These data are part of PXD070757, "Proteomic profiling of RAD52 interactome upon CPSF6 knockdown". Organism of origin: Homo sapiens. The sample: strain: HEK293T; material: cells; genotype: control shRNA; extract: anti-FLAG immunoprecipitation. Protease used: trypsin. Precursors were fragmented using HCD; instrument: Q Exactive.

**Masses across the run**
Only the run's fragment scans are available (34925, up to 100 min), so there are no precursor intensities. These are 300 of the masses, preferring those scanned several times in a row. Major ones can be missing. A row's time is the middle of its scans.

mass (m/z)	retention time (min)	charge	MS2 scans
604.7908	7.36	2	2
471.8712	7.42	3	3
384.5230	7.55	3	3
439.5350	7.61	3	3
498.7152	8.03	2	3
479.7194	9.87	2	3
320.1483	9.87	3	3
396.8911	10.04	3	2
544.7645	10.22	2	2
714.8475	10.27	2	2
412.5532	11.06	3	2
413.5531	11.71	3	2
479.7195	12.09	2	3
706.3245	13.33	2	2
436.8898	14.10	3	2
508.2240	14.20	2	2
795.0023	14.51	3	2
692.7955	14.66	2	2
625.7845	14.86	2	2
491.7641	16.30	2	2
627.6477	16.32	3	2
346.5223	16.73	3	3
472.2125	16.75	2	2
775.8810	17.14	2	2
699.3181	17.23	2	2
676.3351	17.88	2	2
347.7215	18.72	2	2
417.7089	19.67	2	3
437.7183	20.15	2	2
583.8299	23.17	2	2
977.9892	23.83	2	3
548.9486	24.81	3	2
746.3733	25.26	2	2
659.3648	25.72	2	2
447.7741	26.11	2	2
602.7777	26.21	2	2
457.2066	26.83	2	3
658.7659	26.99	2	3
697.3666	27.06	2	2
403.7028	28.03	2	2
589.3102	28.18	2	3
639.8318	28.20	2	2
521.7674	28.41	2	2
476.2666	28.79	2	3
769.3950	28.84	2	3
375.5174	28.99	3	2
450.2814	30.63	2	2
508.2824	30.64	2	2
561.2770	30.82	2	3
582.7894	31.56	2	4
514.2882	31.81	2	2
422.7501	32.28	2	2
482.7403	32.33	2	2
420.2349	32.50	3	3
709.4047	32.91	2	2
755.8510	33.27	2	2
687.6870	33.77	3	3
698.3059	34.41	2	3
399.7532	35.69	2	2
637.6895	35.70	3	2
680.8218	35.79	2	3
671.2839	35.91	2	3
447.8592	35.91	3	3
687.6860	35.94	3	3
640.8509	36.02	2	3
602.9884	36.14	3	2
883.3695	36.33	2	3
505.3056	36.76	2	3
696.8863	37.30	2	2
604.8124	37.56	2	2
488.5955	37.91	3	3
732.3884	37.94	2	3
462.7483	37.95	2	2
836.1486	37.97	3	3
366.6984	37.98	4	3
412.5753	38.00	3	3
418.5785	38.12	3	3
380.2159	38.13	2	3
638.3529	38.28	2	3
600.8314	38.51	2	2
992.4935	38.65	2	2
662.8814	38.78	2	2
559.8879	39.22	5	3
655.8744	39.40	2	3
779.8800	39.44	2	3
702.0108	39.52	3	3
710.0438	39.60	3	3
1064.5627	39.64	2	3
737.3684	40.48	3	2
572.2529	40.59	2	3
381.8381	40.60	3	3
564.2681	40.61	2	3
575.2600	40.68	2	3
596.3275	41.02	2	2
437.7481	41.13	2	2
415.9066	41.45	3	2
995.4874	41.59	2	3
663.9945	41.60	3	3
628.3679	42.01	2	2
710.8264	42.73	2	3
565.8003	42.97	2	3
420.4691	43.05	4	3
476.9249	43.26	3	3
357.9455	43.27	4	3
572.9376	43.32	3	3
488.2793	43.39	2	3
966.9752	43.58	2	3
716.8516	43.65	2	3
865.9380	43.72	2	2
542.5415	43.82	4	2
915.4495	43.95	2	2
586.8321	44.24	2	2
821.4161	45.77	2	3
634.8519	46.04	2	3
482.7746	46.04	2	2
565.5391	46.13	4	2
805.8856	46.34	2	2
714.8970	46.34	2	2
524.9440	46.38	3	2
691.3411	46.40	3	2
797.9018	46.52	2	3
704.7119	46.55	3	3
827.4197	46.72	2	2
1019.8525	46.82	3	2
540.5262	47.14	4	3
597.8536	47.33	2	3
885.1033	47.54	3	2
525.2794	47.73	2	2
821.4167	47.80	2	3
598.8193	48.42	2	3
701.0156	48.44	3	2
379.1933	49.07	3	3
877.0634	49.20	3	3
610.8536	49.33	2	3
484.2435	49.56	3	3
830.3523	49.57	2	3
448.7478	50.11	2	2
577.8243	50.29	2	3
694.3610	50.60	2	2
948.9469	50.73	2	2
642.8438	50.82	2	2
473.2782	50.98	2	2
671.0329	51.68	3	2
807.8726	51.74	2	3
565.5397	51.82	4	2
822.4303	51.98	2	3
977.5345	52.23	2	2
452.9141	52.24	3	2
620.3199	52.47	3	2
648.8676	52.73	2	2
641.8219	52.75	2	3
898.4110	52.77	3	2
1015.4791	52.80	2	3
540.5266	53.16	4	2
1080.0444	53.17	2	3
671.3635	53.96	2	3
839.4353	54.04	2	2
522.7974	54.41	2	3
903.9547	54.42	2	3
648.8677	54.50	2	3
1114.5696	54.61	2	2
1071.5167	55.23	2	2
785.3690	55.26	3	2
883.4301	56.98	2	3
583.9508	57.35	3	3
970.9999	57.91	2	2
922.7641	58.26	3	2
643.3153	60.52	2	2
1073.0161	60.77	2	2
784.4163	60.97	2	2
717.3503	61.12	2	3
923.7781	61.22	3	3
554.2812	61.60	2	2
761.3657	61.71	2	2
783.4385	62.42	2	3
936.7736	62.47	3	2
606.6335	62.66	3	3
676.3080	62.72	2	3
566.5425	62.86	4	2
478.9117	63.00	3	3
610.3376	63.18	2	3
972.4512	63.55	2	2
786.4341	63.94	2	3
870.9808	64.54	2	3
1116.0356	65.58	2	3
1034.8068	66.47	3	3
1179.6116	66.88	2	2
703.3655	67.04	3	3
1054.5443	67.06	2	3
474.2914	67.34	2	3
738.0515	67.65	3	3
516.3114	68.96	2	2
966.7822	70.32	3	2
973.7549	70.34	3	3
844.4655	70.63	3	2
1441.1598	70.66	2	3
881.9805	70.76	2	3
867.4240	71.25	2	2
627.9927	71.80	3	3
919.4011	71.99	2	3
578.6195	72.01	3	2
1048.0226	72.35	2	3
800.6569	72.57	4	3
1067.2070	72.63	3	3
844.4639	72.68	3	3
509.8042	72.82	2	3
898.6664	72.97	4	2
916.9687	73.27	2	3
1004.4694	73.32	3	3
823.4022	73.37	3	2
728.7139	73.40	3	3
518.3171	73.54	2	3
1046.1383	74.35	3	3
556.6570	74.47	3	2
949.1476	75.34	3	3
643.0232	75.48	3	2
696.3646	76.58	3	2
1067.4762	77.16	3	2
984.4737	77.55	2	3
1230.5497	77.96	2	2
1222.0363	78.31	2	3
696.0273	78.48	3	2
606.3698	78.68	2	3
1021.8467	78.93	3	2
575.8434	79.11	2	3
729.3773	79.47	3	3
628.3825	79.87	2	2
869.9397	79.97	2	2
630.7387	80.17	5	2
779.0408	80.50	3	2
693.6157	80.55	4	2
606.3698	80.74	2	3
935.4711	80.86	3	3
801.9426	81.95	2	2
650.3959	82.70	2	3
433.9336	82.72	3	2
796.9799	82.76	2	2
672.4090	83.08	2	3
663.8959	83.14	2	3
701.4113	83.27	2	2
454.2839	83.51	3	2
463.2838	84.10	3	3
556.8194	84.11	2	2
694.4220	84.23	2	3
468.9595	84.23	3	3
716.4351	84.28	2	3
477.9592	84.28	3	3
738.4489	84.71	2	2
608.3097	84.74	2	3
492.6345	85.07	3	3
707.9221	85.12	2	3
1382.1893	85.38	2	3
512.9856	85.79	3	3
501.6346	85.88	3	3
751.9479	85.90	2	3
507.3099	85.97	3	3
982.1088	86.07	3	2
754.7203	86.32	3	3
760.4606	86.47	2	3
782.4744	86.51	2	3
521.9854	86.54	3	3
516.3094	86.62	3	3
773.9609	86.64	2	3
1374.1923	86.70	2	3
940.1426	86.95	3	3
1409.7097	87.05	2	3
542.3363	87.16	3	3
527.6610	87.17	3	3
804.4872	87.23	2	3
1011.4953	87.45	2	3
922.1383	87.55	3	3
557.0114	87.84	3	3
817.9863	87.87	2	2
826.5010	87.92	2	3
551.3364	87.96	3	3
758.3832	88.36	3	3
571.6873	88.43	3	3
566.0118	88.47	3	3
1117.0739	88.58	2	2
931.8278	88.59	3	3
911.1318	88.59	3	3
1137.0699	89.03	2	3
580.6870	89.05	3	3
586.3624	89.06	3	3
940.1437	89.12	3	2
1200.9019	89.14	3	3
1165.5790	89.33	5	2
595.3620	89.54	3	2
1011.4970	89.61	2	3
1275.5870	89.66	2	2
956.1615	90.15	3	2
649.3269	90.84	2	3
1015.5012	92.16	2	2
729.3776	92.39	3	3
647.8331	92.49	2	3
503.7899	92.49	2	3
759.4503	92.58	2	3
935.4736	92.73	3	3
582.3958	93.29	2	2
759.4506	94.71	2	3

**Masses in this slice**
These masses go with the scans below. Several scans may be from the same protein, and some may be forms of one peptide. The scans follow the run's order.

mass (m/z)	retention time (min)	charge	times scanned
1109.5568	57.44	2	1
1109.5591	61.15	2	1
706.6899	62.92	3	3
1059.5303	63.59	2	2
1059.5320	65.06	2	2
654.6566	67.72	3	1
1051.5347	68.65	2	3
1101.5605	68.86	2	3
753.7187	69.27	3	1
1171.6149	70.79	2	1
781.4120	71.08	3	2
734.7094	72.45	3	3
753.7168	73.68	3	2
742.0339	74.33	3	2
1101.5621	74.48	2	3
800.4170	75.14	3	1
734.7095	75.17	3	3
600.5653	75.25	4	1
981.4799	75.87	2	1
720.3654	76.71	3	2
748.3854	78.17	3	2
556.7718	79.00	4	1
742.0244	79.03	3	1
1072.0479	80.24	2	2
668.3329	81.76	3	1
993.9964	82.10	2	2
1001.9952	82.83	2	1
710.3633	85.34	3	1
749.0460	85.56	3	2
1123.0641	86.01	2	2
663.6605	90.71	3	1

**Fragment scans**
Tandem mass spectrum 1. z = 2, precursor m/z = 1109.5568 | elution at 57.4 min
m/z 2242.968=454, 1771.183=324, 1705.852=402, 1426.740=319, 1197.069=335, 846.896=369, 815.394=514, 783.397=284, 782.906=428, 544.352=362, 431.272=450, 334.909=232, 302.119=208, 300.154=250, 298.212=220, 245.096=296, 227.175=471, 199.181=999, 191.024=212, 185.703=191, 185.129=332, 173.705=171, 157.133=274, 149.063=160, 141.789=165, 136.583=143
Suggested sequence: LLALDPM[+15.9949]M[+15.9949]EQEIEEIRQK
ID confidence: 0.90
Other contenders: none
Marked peaks: 431.27: y3 +RQK | 544.35: y4 +I | 846.90: y13(2+) | 227.18: b2 +LL | 298.21: b3 +A | 199.18: a2 | 300.15: internal ALD

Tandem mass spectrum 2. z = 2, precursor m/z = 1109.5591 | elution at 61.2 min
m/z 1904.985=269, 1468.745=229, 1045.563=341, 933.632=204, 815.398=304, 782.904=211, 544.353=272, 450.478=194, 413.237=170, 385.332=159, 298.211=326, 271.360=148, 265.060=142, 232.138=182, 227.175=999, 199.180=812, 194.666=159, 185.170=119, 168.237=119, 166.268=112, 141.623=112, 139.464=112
Same precursor as scan 1, but 4 min later. Recurring here: scan 1's b2, b3 and y4.
Suggested sequence: LLALDPM[+15.9949]M[+15.9949]EQEIEEIRQK
ID confidence: 0.60
Other contenders: none
Marked peaks: 544.35: y4 | 227.18: b2 +LL | 298.21: b3 +A | 199.18: a2 | 413.24: internal LALD

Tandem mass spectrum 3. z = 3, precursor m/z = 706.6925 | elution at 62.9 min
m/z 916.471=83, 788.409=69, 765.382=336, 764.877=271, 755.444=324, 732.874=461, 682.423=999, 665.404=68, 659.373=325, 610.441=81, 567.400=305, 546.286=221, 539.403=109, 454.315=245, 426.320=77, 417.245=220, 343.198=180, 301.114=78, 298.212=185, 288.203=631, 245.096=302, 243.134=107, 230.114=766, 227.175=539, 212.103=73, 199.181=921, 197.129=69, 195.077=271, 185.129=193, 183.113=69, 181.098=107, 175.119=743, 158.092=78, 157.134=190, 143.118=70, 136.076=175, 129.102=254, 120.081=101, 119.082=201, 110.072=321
Suggested sequence: RLLALDPM[+15.9949]M[+15.9949]EQEIEEIR
ID confidence: 0.99
Other contenders: none
Marked peaks: 175.12: y1 +R | 288.20: y2 +I | 417.25: y3 +E | 546.29: y4 +E | 659.37: y5 +I | 788.41: y6 +E | 916.47: y7 +Q | 454.32: b4 | 567.40: b5 +L | 682.42: b6 +D | 158.09: y1-17 | 665.40: b6-17 | 426.32: a4 | 539.40: a5 | 298.21: internal LLA

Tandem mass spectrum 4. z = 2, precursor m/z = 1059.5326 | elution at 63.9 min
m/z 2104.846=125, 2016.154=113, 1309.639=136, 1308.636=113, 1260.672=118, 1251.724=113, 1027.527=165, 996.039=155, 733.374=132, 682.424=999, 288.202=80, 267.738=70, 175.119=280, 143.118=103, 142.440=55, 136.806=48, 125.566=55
The same neutral mass as scan 3, at another charge. Recurring here: scan 3's b6, y1 and y2.
Suggested sequence: RLLALDPM[+15.9949]M[+15.9949]EQEIEEIR
ID confidence: 0.60
Other contenders: none
Marked peaks: 175.12: y1 +R | 288.20: y2 +I | 682.42: b6 | 1027.53: prec-64(2+)

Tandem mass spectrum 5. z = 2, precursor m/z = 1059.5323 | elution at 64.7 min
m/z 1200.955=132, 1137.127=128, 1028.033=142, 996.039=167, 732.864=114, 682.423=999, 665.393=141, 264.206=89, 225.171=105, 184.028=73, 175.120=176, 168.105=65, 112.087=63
Suggested sequence: RLLALDPM[+15.9949]M[+15.9949]EQEIEEIR
ID confidence: 0.60
Other contenders: none
Marked peaks: 175.12: y1 +R | 682.42: b6 | 665.39: b6-17 | 112.09: R-17 immonium

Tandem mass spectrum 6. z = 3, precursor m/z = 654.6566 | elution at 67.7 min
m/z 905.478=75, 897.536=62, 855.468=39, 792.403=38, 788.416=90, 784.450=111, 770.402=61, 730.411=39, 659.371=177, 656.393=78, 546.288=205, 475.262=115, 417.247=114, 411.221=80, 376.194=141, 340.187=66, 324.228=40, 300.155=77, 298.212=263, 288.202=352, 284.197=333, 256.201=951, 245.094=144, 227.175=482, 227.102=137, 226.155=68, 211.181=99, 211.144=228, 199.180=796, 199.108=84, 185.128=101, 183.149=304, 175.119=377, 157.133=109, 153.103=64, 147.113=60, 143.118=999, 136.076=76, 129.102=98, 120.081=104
Compared with scan 3, this peptide measures about 156.11 Da lighter. Recurring here: that scan's y1, y2, y3, y4, y5 and y6. Moved by the same mass: scan 3's b4 to 298.21 (b3 here).
Suggested sequence: LLALDPM[+15.9949]M[+15.9949]EQEIEEIR
ID confidence: 0.99
Other contenders: none
Marked peaks: 175.12: y1 +R | 288.20: y2 +I | 417.25: y3 +E | 546.29: y4 +E | 659.37: y5 +I | 788.42: y6 +E | 227.18: b2 +LL | 298.21: b3 +A | 199.18: a2 | 300.16: internal ALD
Further peaks fit a co-eluting peptide: AEPLLGAPGELLK [z=2] - 147.11: y1 | 411.22: b4 | 656.39: y6 | 784.45: y8 | 897.54: y9

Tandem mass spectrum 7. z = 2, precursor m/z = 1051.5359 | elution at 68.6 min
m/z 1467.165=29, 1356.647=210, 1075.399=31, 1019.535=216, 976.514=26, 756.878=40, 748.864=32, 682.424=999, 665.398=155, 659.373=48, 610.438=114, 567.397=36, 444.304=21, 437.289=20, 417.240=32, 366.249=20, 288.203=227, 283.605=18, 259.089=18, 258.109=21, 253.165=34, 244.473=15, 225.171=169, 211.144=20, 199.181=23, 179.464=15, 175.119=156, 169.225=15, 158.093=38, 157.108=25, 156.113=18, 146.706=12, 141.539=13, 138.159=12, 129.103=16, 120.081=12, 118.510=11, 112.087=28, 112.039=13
Suggested sequence: RLLALDPMM[+15.9949]EQEIEEIR
ID confidence: 0.45
Other contenders: RLLALDPM[+15.9949]MEQEIEEIR (prob. 0.40)
Marked peaks under the best match: 175.12: y1 +R | 288.20: y2 +I | 659.37: y5 +IEE | 567.40: b5 | 682.42: b6 +D | 157.11: y1-18 | 158.09: y1-17 | 1356.65: y11-64 | 253.17: b2-17 | 366.25: b3-17 | 437.29: b4-17 | 665.40: b6-17 | 1019.54: prec-64(2+) | 258.11: internal EQ | 112.09: R-17 immonium

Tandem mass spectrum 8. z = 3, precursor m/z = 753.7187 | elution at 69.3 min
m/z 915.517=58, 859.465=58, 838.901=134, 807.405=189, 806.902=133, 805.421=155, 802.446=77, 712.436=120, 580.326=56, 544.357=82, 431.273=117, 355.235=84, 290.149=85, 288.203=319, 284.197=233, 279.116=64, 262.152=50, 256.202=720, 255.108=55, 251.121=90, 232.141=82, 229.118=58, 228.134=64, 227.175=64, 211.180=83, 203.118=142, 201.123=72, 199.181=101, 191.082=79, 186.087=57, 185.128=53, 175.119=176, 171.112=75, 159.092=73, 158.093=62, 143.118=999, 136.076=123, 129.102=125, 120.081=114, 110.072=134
Suggested sequence: [+57.0215]-LLALDPMM[+15.9949]EQEIEEIRQK
ID confidence: 0.25
Other contenders: [+57.0215]-LLALDPM[+15.9949]MEQEIEEIRQK (prob. 0.15)
Marked peaks under the best match: 431.27: y3 +RQK | 544.36: y4 +I | 802.45: y6 +EE | 915.52: y7 +I | 838.90: y13(2+) | 171.11: b1 +[+57.0215]-L | 284.20: b2 +L | 355.24: b3 +A | 129.10: y1-18 | 806.90: y13-64(2+) | 143.12: a1 | 256.20: a2 | 185.13: internal LA | 201.12: internal LD-28 | 229.12: internal LD | 807.41: y13-64(2+)+i

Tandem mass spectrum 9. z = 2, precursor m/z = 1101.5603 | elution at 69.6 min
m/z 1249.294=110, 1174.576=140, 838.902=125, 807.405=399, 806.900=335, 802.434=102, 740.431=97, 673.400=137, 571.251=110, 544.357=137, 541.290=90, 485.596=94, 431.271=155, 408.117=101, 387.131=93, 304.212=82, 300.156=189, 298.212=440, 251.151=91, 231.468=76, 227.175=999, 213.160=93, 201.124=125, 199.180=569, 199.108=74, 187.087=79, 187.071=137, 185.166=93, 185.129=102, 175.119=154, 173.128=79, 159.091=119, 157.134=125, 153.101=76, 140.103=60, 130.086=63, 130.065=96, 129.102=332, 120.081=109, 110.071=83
Relative to scan 1, this peptide measures about 15.99 Da lighter. Recurring here: that scan's b2, b3, y3 and y4. Shifted by that mass, divided by the ion's charge: that scan's y13(2+) to 838.90.
Suggested sequence: LLALDPMM[+15.9949]EQEIEEIRQK
ID confidence: 0.50
Other contenders: LLALDPM[+15.9949]MEQEIEEIRQK (prob. 0.40)
Marked peaks under the best match: 431.27: y3 +RQK | 544.36: y4 +I | 673.40: y5 +E | 802.43: y6 +E | 838.90: y13(2+) | 227.18: b2 +LL | 298.21: b3 +A | 129.10: y1-18 | 130.09: y1-17 | 806.90: y13-64(2+) | 199.18: a2 | 157.13: internal LA-28 | 185.13: internal LA | 300.16: internal ALD | 807.41: y13-64(2+)+i

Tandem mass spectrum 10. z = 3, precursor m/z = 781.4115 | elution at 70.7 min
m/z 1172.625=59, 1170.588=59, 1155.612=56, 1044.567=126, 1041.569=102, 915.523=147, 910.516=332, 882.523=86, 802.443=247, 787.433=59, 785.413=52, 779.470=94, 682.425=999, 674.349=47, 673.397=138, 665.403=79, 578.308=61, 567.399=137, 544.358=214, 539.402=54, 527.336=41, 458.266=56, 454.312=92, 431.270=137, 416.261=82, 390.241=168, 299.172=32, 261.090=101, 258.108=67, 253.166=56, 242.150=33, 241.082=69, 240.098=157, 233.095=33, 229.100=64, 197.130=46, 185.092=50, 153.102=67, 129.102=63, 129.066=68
Against scan 3, the neutral mass is about 224.16 Da heavier. The peaks in common include that scan's b4, b5 and b6.
Suggested sequence: RLLALDPMMEQEIEEIRQK
ID confidence: 0.99
Other contenders: none
Marked peaks: 431.27: y3 +RQK | 544.36: y4 +I | 673.40: y5 +E | 802.44: y6 +E | 915.52: y7 +I | 458.27: y7(2+) | 1044.57: y8 +E | 1172.63: y9 +Q | 454.31: b4 | 567.40: b5 +L | 682.43: b6 +D | 779.47: b7 +P | 390.24: b7(2+) | 910.52: b8 +M | 1041.57: b9 +M | 1170.59: b10 +E | 129.10: y1-18 | 527.34: y4-17 | 785.41: y6-17 | 1155.61: y9-17 | 578.31: y9-17(2+) | 253.17: b2-17 | 665.40: b6-17 | 539.40: a5 | 882.52: a8 | 229.10: internal PM | 233.10: internal ME-28 | 240.10: internal EQ-18 | 258.11: internal EQ | 261.09: internal ME

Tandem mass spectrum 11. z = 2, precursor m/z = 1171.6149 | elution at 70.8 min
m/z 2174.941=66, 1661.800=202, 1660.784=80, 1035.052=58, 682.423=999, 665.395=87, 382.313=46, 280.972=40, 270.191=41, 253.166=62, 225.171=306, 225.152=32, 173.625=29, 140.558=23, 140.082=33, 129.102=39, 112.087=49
Suggested sequence: RLLALDPMMEQEIEEIRQK
ID confidence: 0.60
Other contenders: none
Marked peaks: 1660.78: y13 | 270.19: b2 +RL | 682.42: b6 | 129.10: y1-18 | 253.17: b2-17 | 665.40: b6-17 | 112.09: R-17 immonium

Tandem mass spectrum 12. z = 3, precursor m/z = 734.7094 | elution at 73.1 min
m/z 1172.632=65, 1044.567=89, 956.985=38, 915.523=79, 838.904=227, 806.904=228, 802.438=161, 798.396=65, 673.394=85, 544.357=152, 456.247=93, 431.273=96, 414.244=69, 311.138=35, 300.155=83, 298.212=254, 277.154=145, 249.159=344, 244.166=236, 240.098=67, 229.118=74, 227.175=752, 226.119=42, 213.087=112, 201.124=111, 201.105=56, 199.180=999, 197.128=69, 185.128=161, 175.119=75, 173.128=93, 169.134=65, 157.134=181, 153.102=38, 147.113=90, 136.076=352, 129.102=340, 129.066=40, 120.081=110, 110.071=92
Relative to scan 1, the neutral mass is about 15.99 Da lighter. Shared peaks include that scan's b2, b3, y3 and y4. Moved by the same mass, divided by the ion's charge: scan 1's y13(2+) to 838.90.
Suggested sequence: LLALDPMM[+15.9949]EQEIEEIRQK
ID confidence: 0.50
Other contenders: LLALDPM[+15.9949]MEQEIEEIRQK (prob. 0.45)
Marked peaks under the best match: 147.11: y1 +K | 431.27: y3 +RQ | 544.36: y4 +I | 673.39: y5 +E | 802.44: y6 +E | 915.52: y7 +I | 1044.57: y8 +E | 1172.63: y9 +Q | 838.90: y13(2+) | 227.18: b2 +LL | 298.21: b3 +A | 129.10: y1-18 | 414.24: y3-17 | 806.90: y13-64(2+) | 199.18: a2 | 157.13: internal LA-28 | 185.13: internal LA | 201.12: internal LD-28 | 213.09: internal DP | 229.12: internal LD | 300.16: internal ALD

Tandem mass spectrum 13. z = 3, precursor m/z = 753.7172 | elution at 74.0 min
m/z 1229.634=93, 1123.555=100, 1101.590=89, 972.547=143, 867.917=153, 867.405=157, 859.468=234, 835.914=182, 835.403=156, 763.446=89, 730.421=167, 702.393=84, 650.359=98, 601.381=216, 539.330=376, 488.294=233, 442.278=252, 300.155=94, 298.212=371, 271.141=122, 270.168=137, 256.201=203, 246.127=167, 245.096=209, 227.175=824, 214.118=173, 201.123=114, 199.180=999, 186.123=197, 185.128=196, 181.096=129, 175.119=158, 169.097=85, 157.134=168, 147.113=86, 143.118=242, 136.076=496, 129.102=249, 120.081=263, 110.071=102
Suggested sequence: not identified

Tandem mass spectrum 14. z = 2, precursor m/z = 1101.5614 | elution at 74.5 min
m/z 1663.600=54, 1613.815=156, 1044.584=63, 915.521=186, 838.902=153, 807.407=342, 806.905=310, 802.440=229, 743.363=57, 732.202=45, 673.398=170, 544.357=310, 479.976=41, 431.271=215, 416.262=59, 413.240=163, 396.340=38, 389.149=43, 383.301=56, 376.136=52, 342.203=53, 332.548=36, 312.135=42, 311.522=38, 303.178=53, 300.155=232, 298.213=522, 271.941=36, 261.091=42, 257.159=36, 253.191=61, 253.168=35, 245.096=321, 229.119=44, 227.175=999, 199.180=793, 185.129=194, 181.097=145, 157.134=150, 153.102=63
Compared with scan 1, this peptide measures about 15.99 Da lighter. Shared peaks include that scan's b2, b3, y3 and y4. Shifted by that mass, divided by the ion's charge: that scan's y13(2+) to 838.90.
Suggested sequence: LLALDPMM[+15.9949]EQEIEEIRQK
ID confidence: 0.55
Other contenders: LLALDPM[+15.9949]MEQEIEEIRQK (prob. 0.40)
Marked peaks under the best match: 431.27: y3 +RQK | 544.36: y4 +I | 673.40: y5 +E | 802.44: y6 +E | 915.52: y7 +I | 838.90: y13(2+) | 227.18: b2 +LL | 298.21: b3 +A | 257.16: y2-18 | 806.91: y13-64(2+) | 199.18: a2 | 157.13: internal LA-28 | 185.13: internal LA | 229.12: internal LD | 300.16: internal ALD | 376.14: internal PMM[+15.9949] | 413.24: internal LALD | 807.41: y13-64(2+)+i

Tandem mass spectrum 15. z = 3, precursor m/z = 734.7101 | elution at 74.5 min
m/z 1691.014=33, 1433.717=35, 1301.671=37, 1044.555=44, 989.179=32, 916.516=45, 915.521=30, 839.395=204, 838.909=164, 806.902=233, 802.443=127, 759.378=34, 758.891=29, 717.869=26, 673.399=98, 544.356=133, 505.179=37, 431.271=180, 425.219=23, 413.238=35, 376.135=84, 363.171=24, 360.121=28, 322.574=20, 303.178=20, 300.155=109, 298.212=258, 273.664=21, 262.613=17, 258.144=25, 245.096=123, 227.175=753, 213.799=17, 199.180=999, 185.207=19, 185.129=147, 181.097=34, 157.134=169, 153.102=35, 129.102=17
Relative to scan 1, the neutral mass is about 15.99 Da lighter. Shared peaks include scan 1's b2, b3, y3 and y4. Moved by the same mass, divided by the ion's charge: that scan's y13(2+) to 838.91.
Suggested sequence: LLALDPMM[+15.9949]EQEIEEIRQK
ID confidence: 0.60
Other contenders: LLALDPM[+15.9949]MEQEIEEIRQK (prob. 0.40)
Marked peaks under the best match: 431.27: y3 +RQK | 544.36: y4 +I | 673.40: y5 +E | 802.44: y6 +E | 915.52: y7 +I | 1044.56: y8 +E | 1301.67: y10 +EQ | 838.91: y13(2+) +PMM[+15.9949] | 227.18: b2 +LL | 298.21: b3 +A | 129.10: y1-18 | 258.14: y2-17 | 806.90: y13-64(2+) | 199.18: a2 | 157.13: internal LA-28 | 185.13: internal LA | 300.16: internal ALD | 376.14: internal PMM[+15.9949] | 413.24: internal LALD | 505.18: internal PMM[+15.9949]E

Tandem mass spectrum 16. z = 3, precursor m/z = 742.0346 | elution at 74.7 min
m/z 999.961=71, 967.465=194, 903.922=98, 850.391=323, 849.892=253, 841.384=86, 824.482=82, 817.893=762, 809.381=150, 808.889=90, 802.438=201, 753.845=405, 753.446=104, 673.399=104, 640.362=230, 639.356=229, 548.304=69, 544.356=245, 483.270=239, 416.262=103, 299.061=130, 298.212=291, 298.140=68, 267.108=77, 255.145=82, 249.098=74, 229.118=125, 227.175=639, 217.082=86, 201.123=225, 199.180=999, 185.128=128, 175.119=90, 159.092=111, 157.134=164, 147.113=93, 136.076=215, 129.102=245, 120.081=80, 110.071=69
Suggested sequence: LLALDPMM[+15.9949]EQEIEEIRQK + a sodium ion in place of a proton (+21.982 Da) (site open)
ID confidence: 0.25
Other contenders: LLALDPM[+15.9949]MEQEIEEIRQK and a sodium ion in place of a proton (+21.982 Da), position not fixed by the fragments (prob. 0.15)
Marked peaks under the best match: 147.11: y1 +K | 544.36: y4 +IRQ | 673.40: y5 +E | 802.44: y6 +E | 849.89: y13(2+) | 227.18: b2 +LL | 298.21: b3 +A | 129.10: y1-18 | 817.89: y13-64(2+) | 841.38: y13-17(2+) | 199.18: a2 | 850.39: y13(2+)+i

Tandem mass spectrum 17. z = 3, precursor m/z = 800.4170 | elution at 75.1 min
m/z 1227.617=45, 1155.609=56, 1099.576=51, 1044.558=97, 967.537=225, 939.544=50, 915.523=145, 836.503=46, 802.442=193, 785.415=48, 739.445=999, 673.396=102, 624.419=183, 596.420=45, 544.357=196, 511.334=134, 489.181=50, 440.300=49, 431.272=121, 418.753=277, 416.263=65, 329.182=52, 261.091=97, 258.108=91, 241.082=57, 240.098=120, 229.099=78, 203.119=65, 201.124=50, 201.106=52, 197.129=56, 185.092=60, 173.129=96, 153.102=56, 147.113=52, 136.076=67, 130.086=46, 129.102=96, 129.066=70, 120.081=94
Against scan 10, the neutral mass is about 57.02 Da heavier. Shared peaks include scan 10's y3, y4, y5, y6, y7 and y8. Shifted by that mass, divided by the ion's charge: scan 10's b4 to 511.33, b5 to 624.42, b6 to 739.45, b7 to 836.50, b7(2+) to 418.75.
Suggested sequence: [+57.0215]-RLLALDPMMEQEIEEIRQK
ID confidence: 0.70
Other contenders: none
Marked peaks: 147.11: y1 +K | 431.27: y3 +RQ | 544.36: y4 +I | 673.40: y5 +E | 802.44: y6 +E | 915.52: y7 +I | 1044.56: y8 +E | 440.30: b3 +[+57.0215]-RLL | 511.33: b4 +A | 624.42: b5 +L | 739.45: b6 +D | 836.50: b7 +P | 418.75: b7(2+) | 967.54: b8 +M | 1227.62: b10 +ME | 129.10: y1-18 | 130.09: y1-17 | 785.42: y6-17 | 1155.61: y9-17 | 596.42: a5 | 939.54: a8 | 201.11: internal PM-28 | 229.10: internal PM | 240.10: internal EQ-18 | 258.11: internal EQ | 261.09: internal ME | 489.18: internal PMME

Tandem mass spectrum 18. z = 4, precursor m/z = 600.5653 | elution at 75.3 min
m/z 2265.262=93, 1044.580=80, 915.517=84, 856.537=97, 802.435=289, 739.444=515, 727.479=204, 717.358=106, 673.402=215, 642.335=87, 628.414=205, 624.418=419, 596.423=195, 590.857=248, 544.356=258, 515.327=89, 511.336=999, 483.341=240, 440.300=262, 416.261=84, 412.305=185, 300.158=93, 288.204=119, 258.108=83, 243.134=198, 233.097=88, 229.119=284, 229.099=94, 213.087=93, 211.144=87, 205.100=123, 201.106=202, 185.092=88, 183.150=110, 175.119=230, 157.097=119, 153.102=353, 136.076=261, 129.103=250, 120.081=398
Relative to scan 10, this peptide measures about 57.02 Da heavier. Shared peaks include scan 10's y4, y5, y6, y7 and y8. Moved by the same mass: scan 10's b4 to 511.34, b5 to 624.42, b6 to 739.44.
Suggested sequence: [+57.0215]-RLLALDPMMEQEIEEIRQK
ID confidence: 0.70
Other contenders: none
Marked peaks: 544.36: y4 | 673.40: y5 +E | 802.44: y6 +E | 915.52: y7 +I | 1044.58: y8 +E | 440.30: b3 +[+57.0215]-RLL | 511.34: b4 +A | 624.42: b5 +L | 739.44: b6 +D | 129.10: y1-18 | 642.34: y10-18(2+) | 412.31: a3 | 483.34: a4 | 596.42: a5 | 185.09: internal DP-28 | 201.11: internal PM-28 | 213.09: internal DP | 229.10: internal PM | 229.12: internal LD | 243.13: internal EI | 258.11: internal EQ | 300.16: internal ALD

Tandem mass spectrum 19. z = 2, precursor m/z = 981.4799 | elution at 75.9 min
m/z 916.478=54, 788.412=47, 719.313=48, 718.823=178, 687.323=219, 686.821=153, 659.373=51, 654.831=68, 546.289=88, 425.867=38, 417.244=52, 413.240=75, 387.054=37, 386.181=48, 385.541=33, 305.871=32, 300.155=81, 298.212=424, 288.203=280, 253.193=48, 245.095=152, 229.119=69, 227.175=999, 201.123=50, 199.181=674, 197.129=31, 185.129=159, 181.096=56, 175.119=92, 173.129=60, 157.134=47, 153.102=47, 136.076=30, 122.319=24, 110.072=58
The same neutral mass as scan 6, at another charge, but 8 min later. Recurring here: that scan's b2, b3, y1, y2, y3, y4, y5 and y6.
Suggested sequence: LLALDPM[+15.9949]M[+15.9949]EQEIEEIR
ID confidence: 0.99
Other contenders: none
Marked peaks: 175.12: y1 +R | 288.20: y2 +I | 417.24: y3 +E | 546.29: y4 +E | 659.37: y5 +I | 788.41: y6 +E | 916.48: y7 +Q | 718.82: y11(2+) | 227.18: b2 +LL | 298.21: b3 +A | 686.82: y11-64(2+) | 199.18: a2 | 157.13: internal LA-28 | 185.13: internal LA | 201.12: internal LD-28 | 229.12: internal LD | 245.10: internal PM[+15.9949] | 300.16: internal ALD | 413.24: internal LALD | 687.32: y11-64(2+)+i

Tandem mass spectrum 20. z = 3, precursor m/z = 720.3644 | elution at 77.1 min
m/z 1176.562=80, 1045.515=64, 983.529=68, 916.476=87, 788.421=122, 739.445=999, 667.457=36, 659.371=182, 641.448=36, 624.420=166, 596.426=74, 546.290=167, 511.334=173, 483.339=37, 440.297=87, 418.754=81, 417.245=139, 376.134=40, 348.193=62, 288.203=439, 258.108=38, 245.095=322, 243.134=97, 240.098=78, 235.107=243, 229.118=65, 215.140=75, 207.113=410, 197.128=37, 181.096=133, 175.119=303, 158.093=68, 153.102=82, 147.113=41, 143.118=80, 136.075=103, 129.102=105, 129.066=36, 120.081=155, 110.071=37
Compared with scan 3, the neutral mass is about 41.02 Da heavier. The peaks in common include that scan's y1, y2, y3, y4, y5, y6 and y7.
Suggested sequence: [+57.0215]-RLLALDPM[+15.9949]MEQEIEEIR
ID confidence: 0.70
Other contenders: none
Marked peaks: 175.12: y1 +R | 288.20: y2 +I | 417.25: y3 +E | 546.29: y4 +E | 659.37: y5 +I | 788.42: y6 +E | 916.48: y7 +Q | 1045.52: y8 +E | 1176.56: y9 +M | 440.30: b3 +[+57.0215]-RLL | 511.33: b4 +A | 624.42: b5 +L | 739.45: b6 +D | 418.75: b7(2+) +P | 983.53: b8 +M[+15.9949] | 158.09: y1-17 | 483.34: a4 | 596.43: a5 | 215.14: internal EI-28 | 229.12: internal LD | 240.10: internal EQ-18 | 243.13: internal EI | 245.10: internal PM[+15.9949] | 258.11: internal EQ | 376.13: internal PM[+15.9949]M

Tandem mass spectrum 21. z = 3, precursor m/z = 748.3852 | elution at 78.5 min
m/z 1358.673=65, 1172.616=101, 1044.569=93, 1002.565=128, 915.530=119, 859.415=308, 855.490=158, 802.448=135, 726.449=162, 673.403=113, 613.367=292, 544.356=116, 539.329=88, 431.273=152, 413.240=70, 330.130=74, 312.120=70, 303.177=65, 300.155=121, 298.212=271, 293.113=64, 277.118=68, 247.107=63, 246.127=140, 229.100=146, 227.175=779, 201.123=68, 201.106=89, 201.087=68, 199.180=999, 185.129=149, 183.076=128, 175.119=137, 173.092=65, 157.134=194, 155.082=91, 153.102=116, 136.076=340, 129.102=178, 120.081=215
Suggested sequence: LLALDPMME[+57.0215]QEIEEIRQK
ID confidence: 0.35
Other contenders: LLALDPMM[+57.0215]EQEIEEIRQK (prob. 0.20); LLALDPM[+57.0215]MEQEIEEIRQK (prob. 0.20)
Marked peaks under the best match: 431.27: y3 +RQK | 544.36: y4 +I | 673.40: y5 +E | 802.45: y6 +E | 915.53: y7 +I | 1044.57: y8 +E | 1172.62: y9 +Q | 859.42: y13(2+) | 227.18: b2 +LL | 298.21: b3 +A | 129.10: y1-18 | 199.18: a2 | 157.13: internal LA-28 | 185.13: internal LA | 201.11: internal PM-28 | 229.10: internal PM | 300.16: internal ALD | 413.24: internal LALD

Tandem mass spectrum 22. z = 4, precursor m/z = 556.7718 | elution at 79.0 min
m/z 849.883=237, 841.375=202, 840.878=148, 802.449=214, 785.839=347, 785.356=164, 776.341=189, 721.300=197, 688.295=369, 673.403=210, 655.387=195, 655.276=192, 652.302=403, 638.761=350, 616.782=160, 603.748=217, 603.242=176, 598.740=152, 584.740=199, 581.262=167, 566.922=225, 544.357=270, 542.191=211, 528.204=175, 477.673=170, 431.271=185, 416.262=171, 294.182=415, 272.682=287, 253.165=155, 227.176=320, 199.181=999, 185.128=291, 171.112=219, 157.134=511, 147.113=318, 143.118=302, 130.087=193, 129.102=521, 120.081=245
Suggested sequence: LLALDPMMEQEIEEIRQK with a calcium ion in place of two protons (+37.947 Da) (unlocalised)
ID confidence: 0.40
Other contenders: none
Marked peaks: 147.11: y1 +K | 431.27: y3 +RQ | 544.36: y4 +I | 272.68: y4(2+) | 673.40: y5 +E | 802.45: y6 +E | 849.88: y13(2+) | 566.92: y13(3+) | 227.18: b2 +LL | 129.10: y1-18 | 130.09: y1-17 | 655.39: y5-18 | 840.88: y13-18(2+) | 841.38: y13-17(2+) | 199.18: a2

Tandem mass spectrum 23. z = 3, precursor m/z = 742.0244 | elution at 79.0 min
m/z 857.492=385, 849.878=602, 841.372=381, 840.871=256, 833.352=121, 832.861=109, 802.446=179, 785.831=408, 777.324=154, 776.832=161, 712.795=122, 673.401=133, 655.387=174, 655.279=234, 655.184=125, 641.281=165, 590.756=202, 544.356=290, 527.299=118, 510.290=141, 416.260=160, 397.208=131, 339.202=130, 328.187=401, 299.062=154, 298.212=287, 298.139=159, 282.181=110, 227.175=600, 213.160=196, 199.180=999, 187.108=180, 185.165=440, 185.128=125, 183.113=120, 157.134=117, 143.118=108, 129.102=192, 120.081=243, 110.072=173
Suggested sequence: LLALDPMMEQEIEEIRQK + a calcium ion in place of two protons (+37.947 Da) (site open)
ID confidence: 0.40
Other contenders: none
Marked peaks: 544.36: y4 | 673.40: y5 +E | 802.45: y6 +E | 227.18: b2 +LL | 298.21: b3 +A | 129.10: y1-18 | 655.39: y5-18 | 199.18: a2

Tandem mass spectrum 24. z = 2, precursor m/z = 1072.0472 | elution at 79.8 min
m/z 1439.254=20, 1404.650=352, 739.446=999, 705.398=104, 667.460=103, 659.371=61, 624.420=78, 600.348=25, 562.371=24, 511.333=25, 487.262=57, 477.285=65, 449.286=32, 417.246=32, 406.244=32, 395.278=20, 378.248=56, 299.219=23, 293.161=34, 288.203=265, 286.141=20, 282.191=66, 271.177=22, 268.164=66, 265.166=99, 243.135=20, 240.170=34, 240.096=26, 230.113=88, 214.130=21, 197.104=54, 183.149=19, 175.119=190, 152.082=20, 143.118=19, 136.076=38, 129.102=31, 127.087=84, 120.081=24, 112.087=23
Relative to scan 3, the neutral mass is about 25.02 Da heavier. The peaks in common include that scan's y1, y2, y3 and y5.
Suggested sequence: [+57.0215]-RLLALDPMMEQEIEEIR
ID confidence: 0.90
Other contenders: none
Marked peaks: 175.12: y1 +R | 288.20: y2 +I | 417.25: y3 +E | 659.37: y5 +IE | 1404.65: y11 | 214.13: b1 +[+57.0215]-R | 511.33: b4 +LLA | 624.42: b5 +L | 739.45: b6 +D | 271.18: y2-17 | 299.22: a2 | 243.14: internal EI | 112.09: R-17 immonium

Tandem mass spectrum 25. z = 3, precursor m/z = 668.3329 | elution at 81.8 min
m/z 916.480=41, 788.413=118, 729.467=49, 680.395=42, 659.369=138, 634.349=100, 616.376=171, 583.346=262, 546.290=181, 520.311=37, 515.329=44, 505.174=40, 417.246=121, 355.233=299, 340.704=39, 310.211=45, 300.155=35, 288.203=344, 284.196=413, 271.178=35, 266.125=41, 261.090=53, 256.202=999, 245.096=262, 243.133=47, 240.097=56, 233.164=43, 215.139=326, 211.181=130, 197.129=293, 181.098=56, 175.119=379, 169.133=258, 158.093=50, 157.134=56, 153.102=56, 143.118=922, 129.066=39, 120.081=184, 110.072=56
Relative to scan 6, this peptide measures about 41.03 Da heavier. Shared peaks include that scan's y1, y2, y3, y4, y5 and y6.
Suggested sequence: [+57.0215]-LLALDPMM[+15.9949]EQEIEEIR
ID confidence: 0.50
Other contenders: [+57.0215]-LLALDPM[+15.9949]MEQEIEEIR (prob. 0.20)
Marked peaks under the best match: 175.12: y1 +R | 288.20: y2 +I | 417.25: y3 +E | 546.29: y4 +E | 659.37: y5 +I | 788.41: y6 +E | 916.48: y7 +Q | 284.20: b2 +[+57.0215]-LL | 355.23: b3 +A | 583.35: b5 +LD | 680.40: b6 +P | 158.09: y1-17 | 271.18: y2-17 | 143.12: a1 | 256.20: a2 | 215.14: internal EI-28 | 243.13: internal EI | 300.16: internal ALD

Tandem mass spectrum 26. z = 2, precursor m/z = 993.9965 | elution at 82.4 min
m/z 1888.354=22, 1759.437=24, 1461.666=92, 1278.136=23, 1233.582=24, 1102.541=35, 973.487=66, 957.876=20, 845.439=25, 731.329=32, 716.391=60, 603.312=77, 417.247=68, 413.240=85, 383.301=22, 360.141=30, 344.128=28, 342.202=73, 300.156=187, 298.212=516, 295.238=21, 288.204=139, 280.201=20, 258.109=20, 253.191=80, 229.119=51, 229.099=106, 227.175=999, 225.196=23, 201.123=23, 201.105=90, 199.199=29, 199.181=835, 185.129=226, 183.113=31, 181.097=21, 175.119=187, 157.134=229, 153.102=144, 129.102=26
Against scan 6, this peptide measures about 25.03 Da heavier. Shared peaks include that scan's b2, b3, y1, y2 and y3.
Suggested sequence: LLALDPMMEQEIE[+57.0215]EIR
ID confidence: 0.75
Other contenders: none
Marked peaks: 175.12: y1 +R | 288.20: y2 +I | 417.25: y3 +E | 603.31: y4 +E[+57.0215] | 716.39: y5 +I | 845.44: y6 +E | 973.49: y7 +Q | 1102.54: y8 +E | 1233.58: y9 +M | 1461.67: y11 +PM | 731.33: y11(2+) | 227.18: b2 +LL | 298.21: b3 +A | 280.20: b3-18 | 199.18: a2 | 157.13: internal LA-28 | 185.13: internal LA | 201.11: internal PM-28 | 201.12: internal LD-28 | 229.10: internal PM | 229.12: internal LD | 258.11: internal EQ | 300.16: internal IE[+57.0215] | 344.13: internal DPM | 360.14: internal PMM | 413.24: internal LALD

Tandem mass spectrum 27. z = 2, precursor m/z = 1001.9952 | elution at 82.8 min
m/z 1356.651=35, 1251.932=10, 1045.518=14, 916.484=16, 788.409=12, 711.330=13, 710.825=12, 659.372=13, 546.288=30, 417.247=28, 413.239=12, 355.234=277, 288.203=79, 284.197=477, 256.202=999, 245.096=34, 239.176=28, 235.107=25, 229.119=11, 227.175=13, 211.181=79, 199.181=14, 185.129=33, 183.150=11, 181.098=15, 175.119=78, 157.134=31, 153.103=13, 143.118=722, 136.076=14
Relative to scan 6, this peptide measures about 41.03 Da heavier. Recurring here: scan 6's y1, y2, y3, y4, y5 and y6.
Suggested sequence: [+57.0215]-LLALDPM[+15.9949]MEQEIEEIR
ID confidence: 0.50
Other contenders: [+57.0215]-LLALDPMM[+15.9949]EQEIEEIR (prob. 0.20)
Marked peaks under the best match: 175.12: y1 +R | 288.20: y2 +I | 417.25: y3 +E | 546.29: y4 +E | 659.37: y5 +I | 788.41: y6 +E | 1045.52: y8 +EQ | 710.83: y11(2+) +PM[+15.9949]M | 284.20: b2 +[+57.0215]-LL | 355.23: b3 +A | 1356.65: y11-64 | 143.12: a1 | 256.20: a2 | 157.13: internal LA-28 | 185.13: internal LA | 229.12: internal LD | 245.10: internal PM[+15.9949] | 413.24: internal LALD | 711.33: y11(2+)+i

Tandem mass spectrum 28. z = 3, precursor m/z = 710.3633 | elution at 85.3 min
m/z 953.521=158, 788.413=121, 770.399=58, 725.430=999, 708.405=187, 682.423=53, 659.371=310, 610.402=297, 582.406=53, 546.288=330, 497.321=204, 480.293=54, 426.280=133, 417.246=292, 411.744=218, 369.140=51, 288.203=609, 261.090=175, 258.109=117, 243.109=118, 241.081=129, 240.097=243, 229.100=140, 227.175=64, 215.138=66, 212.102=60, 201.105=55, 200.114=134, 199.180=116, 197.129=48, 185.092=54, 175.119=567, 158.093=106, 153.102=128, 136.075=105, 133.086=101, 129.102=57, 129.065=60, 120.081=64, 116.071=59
Against scan 24, this peptide measures about 14.01 Da lighter. The peaks in common include that scan's y1, y2, y3 and y5. Shifted by that mass: that scan's b1 to 200.11, b4 to 497.32, b5 to 610.40, b6 to 725.43.
Suggested sequence: [+43.0058]-RLLALDPMMEQEIEEIR
ID confidence: 0.90
Other contenders: none
Marked peaks: 175.12: y1 +R | 288.20: y2 +I | 417.25: y3 +E | 546.29: y4 +E | 659.37: y5 +I | 788.41: y6 +E | 200.11: b1 +[+43.0058]-R | 426.28: b3 +LL | 497.32: b4 +A | 610.40: b5 +L | 725.43: b6 +D | 411.74: b7(2+) +P | 953.52: b8 +M | 158.09: y1-17 | 770.40: y6-18 | 480.29: b4-17 | 708.41: b6-17 | 582.41: a5 | 199.18: internal LL-28 | 201.11: internal PM-28 | 227.18: internal LL | 229.10: internal PM | 240.10: internal EQ-18 | 258.11: internal EQ | 261.09: internal ME

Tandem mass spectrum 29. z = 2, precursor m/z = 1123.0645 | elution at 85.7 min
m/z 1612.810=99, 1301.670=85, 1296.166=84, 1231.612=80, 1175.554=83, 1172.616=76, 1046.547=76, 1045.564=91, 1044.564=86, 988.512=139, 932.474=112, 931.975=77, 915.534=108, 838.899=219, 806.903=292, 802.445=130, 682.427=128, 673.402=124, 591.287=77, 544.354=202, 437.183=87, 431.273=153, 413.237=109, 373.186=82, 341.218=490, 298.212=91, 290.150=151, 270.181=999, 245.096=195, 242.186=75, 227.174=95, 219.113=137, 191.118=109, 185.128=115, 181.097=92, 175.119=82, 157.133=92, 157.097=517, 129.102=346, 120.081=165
Against scan 10, the neutral mass is about 97.10 Da lighter. Recurring here: scan 10's y3, y4, y5, y6, y7, y8 and y9.
Suggested sequence: [+43.0058]-LLALDPM[+15.9949]MEQEIEEIRQK
ID confidence: 0.50
Other contenders: [+43.0058]-LLALDPMM[+15.9949]EQEIEEIRQK (prob. 0.40)
Marked peaks under the best match: 431.27: y3 +RQK | 544.35: y4 +I | 673.40: y5 +E | 802.45: y6 +E | 915.53: y7 +I | 1044.56: y8 +E | 1172.62: y9 +Q | 1301.67: y10 +E | 838.90: y13(2+) +PM[+15.9949]M | 157.10: b1 +[+43.0058]-L | 270.18: b2 +L | 341.22: b3 +A | 806.90: y13-64(2+) | 129.10: a1 | 242.19: a2 | 157.13: internal LA-28 | 185.13: internal LA | 245.10: internal PM[+15.9949] | 298.21: internal LAL | 413.24: internal LALD | 1045.56: y8+i

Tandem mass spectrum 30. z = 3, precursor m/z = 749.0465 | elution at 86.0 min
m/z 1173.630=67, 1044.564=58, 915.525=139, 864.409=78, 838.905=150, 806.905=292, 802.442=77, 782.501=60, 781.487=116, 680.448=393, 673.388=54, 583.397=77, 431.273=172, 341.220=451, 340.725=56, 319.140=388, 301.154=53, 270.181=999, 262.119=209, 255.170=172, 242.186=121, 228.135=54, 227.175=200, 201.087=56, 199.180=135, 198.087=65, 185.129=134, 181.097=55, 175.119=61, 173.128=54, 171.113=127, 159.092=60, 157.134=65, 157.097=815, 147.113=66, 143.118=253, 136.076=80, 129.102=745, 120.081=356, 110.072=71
Against scan 10, this peptide measures about 97.10 Da lighter. Shared peaks include that scan's y3, y6, y7 and y8.
Suggested sequence: [+43.0058]-LLALDPMM[+15.9949]EQEIEEIRQK
ID confidence: 0.55
Other contenders: [+43.0058]-LLALDPM[+15.9949]MEQEIEEIRQK (prob. 0.35)
Marked peaks under the best match: 147.11: y1 +K | 431.27: y3 +RQ | 802.44: y6 +EEI | 915.53: y7 +I | 1044.56: y8 +E | 838.91: y13(2+) | 157.10: b1 +[+43.0058]-L | 270.18: b2 +L | 341.22: b3 +A | 806.91: y13-64(2+) | 129.10: a1 | 242.19: a2 | 157.13: internal LA-28 | 185.13: internal LA

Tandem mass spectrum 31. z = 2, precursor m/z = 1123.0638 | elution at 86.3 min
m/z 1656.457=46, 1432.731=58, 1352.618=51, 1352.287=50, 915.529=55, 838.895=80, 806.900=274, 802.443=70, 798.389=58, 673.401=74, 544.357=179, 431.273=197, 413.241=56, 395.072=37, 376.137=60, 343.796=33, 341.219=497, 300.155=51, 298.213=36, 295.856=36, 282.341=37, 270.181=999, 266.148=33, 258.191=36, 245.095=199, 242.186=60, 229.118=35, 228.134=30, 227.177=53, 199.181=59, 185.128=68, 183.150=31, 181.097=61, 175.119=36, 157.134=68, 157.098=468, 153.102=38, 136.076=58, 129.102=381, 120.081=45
Relative to scan 10, this peptide measures about 97.10 Da lighter. Recurring here: scan 10's y3, y4, y5, y6 and y7.
Suggested sequence: [+43.0058]-LLALDPM[+15.9949]MEQEIEEIRQK
ID confidence: 0.75
Other contenders: [+43.0058]-LLALDPMM[+15.9949]EQEIEEIRQK (prob. 0.15)
Marked peaks under the best match: 431.27: y3 +RQK | 544.36: y4 +I | 673.40: y5 +E | 802.44: y6 +E | 915.53: y7 +I | 157.10: b1 +[+43.0058]-L | 270.18: b2 +L | 341.22: b3 +A | 129.10: a1 | 242.19: a2 | 157.13: internal LA-28 | 185.13: internal LA | 229.12: internal LD | 245.10: internal PM[+15.9949] | 298.21: internal LAL | 300.16: internal ALD | 376.14: internal PM[+15.9949]M | 413.24: internal LALD

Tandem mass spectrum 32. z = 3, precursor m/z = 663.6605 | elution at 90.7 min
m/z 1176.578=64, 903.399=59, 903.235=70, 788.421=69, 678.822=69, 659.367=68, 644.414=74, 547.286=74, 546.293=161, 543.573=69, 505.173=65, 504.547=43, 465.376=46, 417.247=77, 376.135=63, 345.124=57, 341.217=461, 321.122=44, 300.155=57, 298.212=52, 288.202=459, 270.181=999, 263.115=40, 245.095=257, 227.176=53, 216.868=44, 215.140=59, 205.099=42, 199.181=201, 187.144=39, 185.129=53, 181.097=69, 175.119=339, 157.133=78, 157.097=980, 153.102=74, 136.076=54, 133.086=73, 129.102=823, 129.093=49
Relative to scan 6, this peptide measures about 27.01 Da heavier. Recurring here: that scan's y1, y2, y3, y4, y5 and y6.
Suggested sequence: [+43.0058]-LLALDPMM[+15.9949]EQEIEEIR
ID confidence: 0.55
Other contenders: [+43.0058]-LLALDPM[+15.9949]MEQEIEEIR (prob. 0.35)
Marked peaks under the best match: 175.12: y1 +R | 288.20: y2 +I | 417.25: y3 +E | 546.29: y4 +E | 659.37: y5 +I | 788.42: y6 +E | 157.10: b1 +[+43.0058]-L | 270.18: b2 +L | 341.22: b3 +A | 129.10: a1 | 157.13: internal LA-28 | 185.13: internal LA | 298.21: internal LAL | 300.16: internal ALD | 376.14: internal PMM[+15.9949]

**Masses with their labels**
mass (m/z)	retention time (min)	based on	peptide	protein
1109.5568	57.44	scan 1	LLALDPM[+15.9949]M[+15.9949]EQEIEEIRQK	STK4
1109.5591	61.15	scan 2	LLALDPM[+15.9949]M[+15.9949]EQEIEEIRQK (uncertain)	STK4, if the peptide is right
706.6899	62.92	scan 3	RLLALDPM[+15.9949]M[+15.9949]EQEIEEIR	STK4
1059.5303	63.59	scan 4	RLLALDPM[+15.9949]M[+15.9949]EQEIEEIR (uncertain)	STK4, if the peptide is right
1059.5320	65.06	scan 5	RLLALDPM[+15.9949]M[+15.9949]EQEIEEIR (uncertain)	STK4, if the peptide is right
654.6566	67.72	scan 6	LLALDPM[+15.9949]M[+15.9949]EQEIEEIR	STK4
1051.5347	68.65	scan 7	RLLALDPMM[+15.9949]EQEIEEIR (site uncertain)	STK4
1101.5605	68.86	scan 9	LLALDPMM[+15.9949]EQEIEEIRQK (site uncertain)	STK4
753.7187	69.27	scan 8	[+57.0215]-LLALDPMM[+15.9949]EQEIEEIRQK (only a guess)	STK4, if the peptide is right
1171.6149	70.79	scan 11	RLLALDPMMEQEIEEIRQK (uncertain)	STK4, if the peptide is right
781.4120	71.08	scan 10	RLLALDPMMEQEIEEIRQK	STK4
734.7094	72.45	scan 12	LLALDPMM[+15.9949]EQEIEEIRQK (site uncertain)	STK4
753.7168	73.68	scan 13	not assigned	-
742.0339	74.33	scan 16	LLALDPMM[+15.9949]EQEIEEIRQK with a sodium ion in place of a proton (+21.982 Da); the site is not settled (only a guess)	STK4, if the peptide is right
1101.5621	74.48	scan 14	LLALDPMM[+15.9949]EQEIEEIRQK (site uncertain)	STK4
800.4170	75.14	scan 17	[+57.0215]-RLLALDPMMEQEIEEIRQK (uncertain)	STK4, if the peptide is right
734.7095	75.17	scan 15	LLALDPMM[+15.9949]EQEIEEIRQK (site uncertain)	STK4
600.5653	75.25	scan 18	[+57.0215]-RLLALDPMMEQEIEEIRQK (uncertain)	STK4, if the peptide is right
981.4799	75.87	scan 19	LLALDPM[+15.9949]M[+15.9949]EQEIEEIR	STK4
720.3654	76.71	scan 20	[+57.0215]-RLLALDPM[+15.9949]MEQEIEEIR (uncertain)	STK4, if the peptide is right
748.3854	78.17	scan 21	LLALDPMME[+57.0215]QEIEEIRQK (only a guess)	STK4, if the peptide is right
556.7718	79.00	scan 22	LLALDPMMEQEIEEIRQK + a calcium ion in place of two protons (+37.947 Da) (site open) (only a guess)	STK4, if the peptide is right
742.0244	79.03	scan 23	LLALDPMMEQEIEEIRQK with a calcium ion in place of two protons (+37.947 Da); the site is not settled (only a guess)	STK4, if the peptide is right
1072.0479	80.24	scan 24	[+57.0215]-RLLALDPMMEQEIEEIR	STK4
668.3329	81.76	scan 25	[+57.0215]-LLALDPMM[+15.9949]EQEIEEIR (uncertain)	STK4, if the peptide is right
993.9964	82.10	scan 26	LLALDPMMEQEIE[+57.0215]EIR (uncertain)	STK4, if the peptide is right
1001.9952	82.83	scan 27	[+57.0215]-LLALDPM[+15.9949]MEQEIEEIR (uncertain)	STK4, if the peptide is right
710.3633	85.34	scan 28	[+43.0058]-RLLALDPMMEQEIEEIR	STK4
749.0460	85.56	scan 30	[+43.0058]-LLALDPMM[+15.9949]EQEIEEIRQK (site uncertain)	STK4
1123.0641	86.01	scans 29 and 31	[+43.0058]-LLALDPM[+15.9949]MEQEIEEIRQK (site uncertain)	STK4
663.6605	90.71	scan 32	[+43.0058]-LLALDPMM[+15.9949]EQEIEEIR (site uncertain)	STK4

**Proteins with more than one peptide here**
- Scans 1, 3, 6, 7, 9, 10, 12, 14, 15, 19, 24, 28, 29, 30, 31 and 32: 4 peptides of Serine/threonine-protein kinase 4 (STK4, Q13043). These scans cover residues 447-465 of its 487 residues. Scans 2, 4, 5, 8, 11, 16, 17, 18, 20, 21, 22, 23, 25, 26 and 27 may belong here too.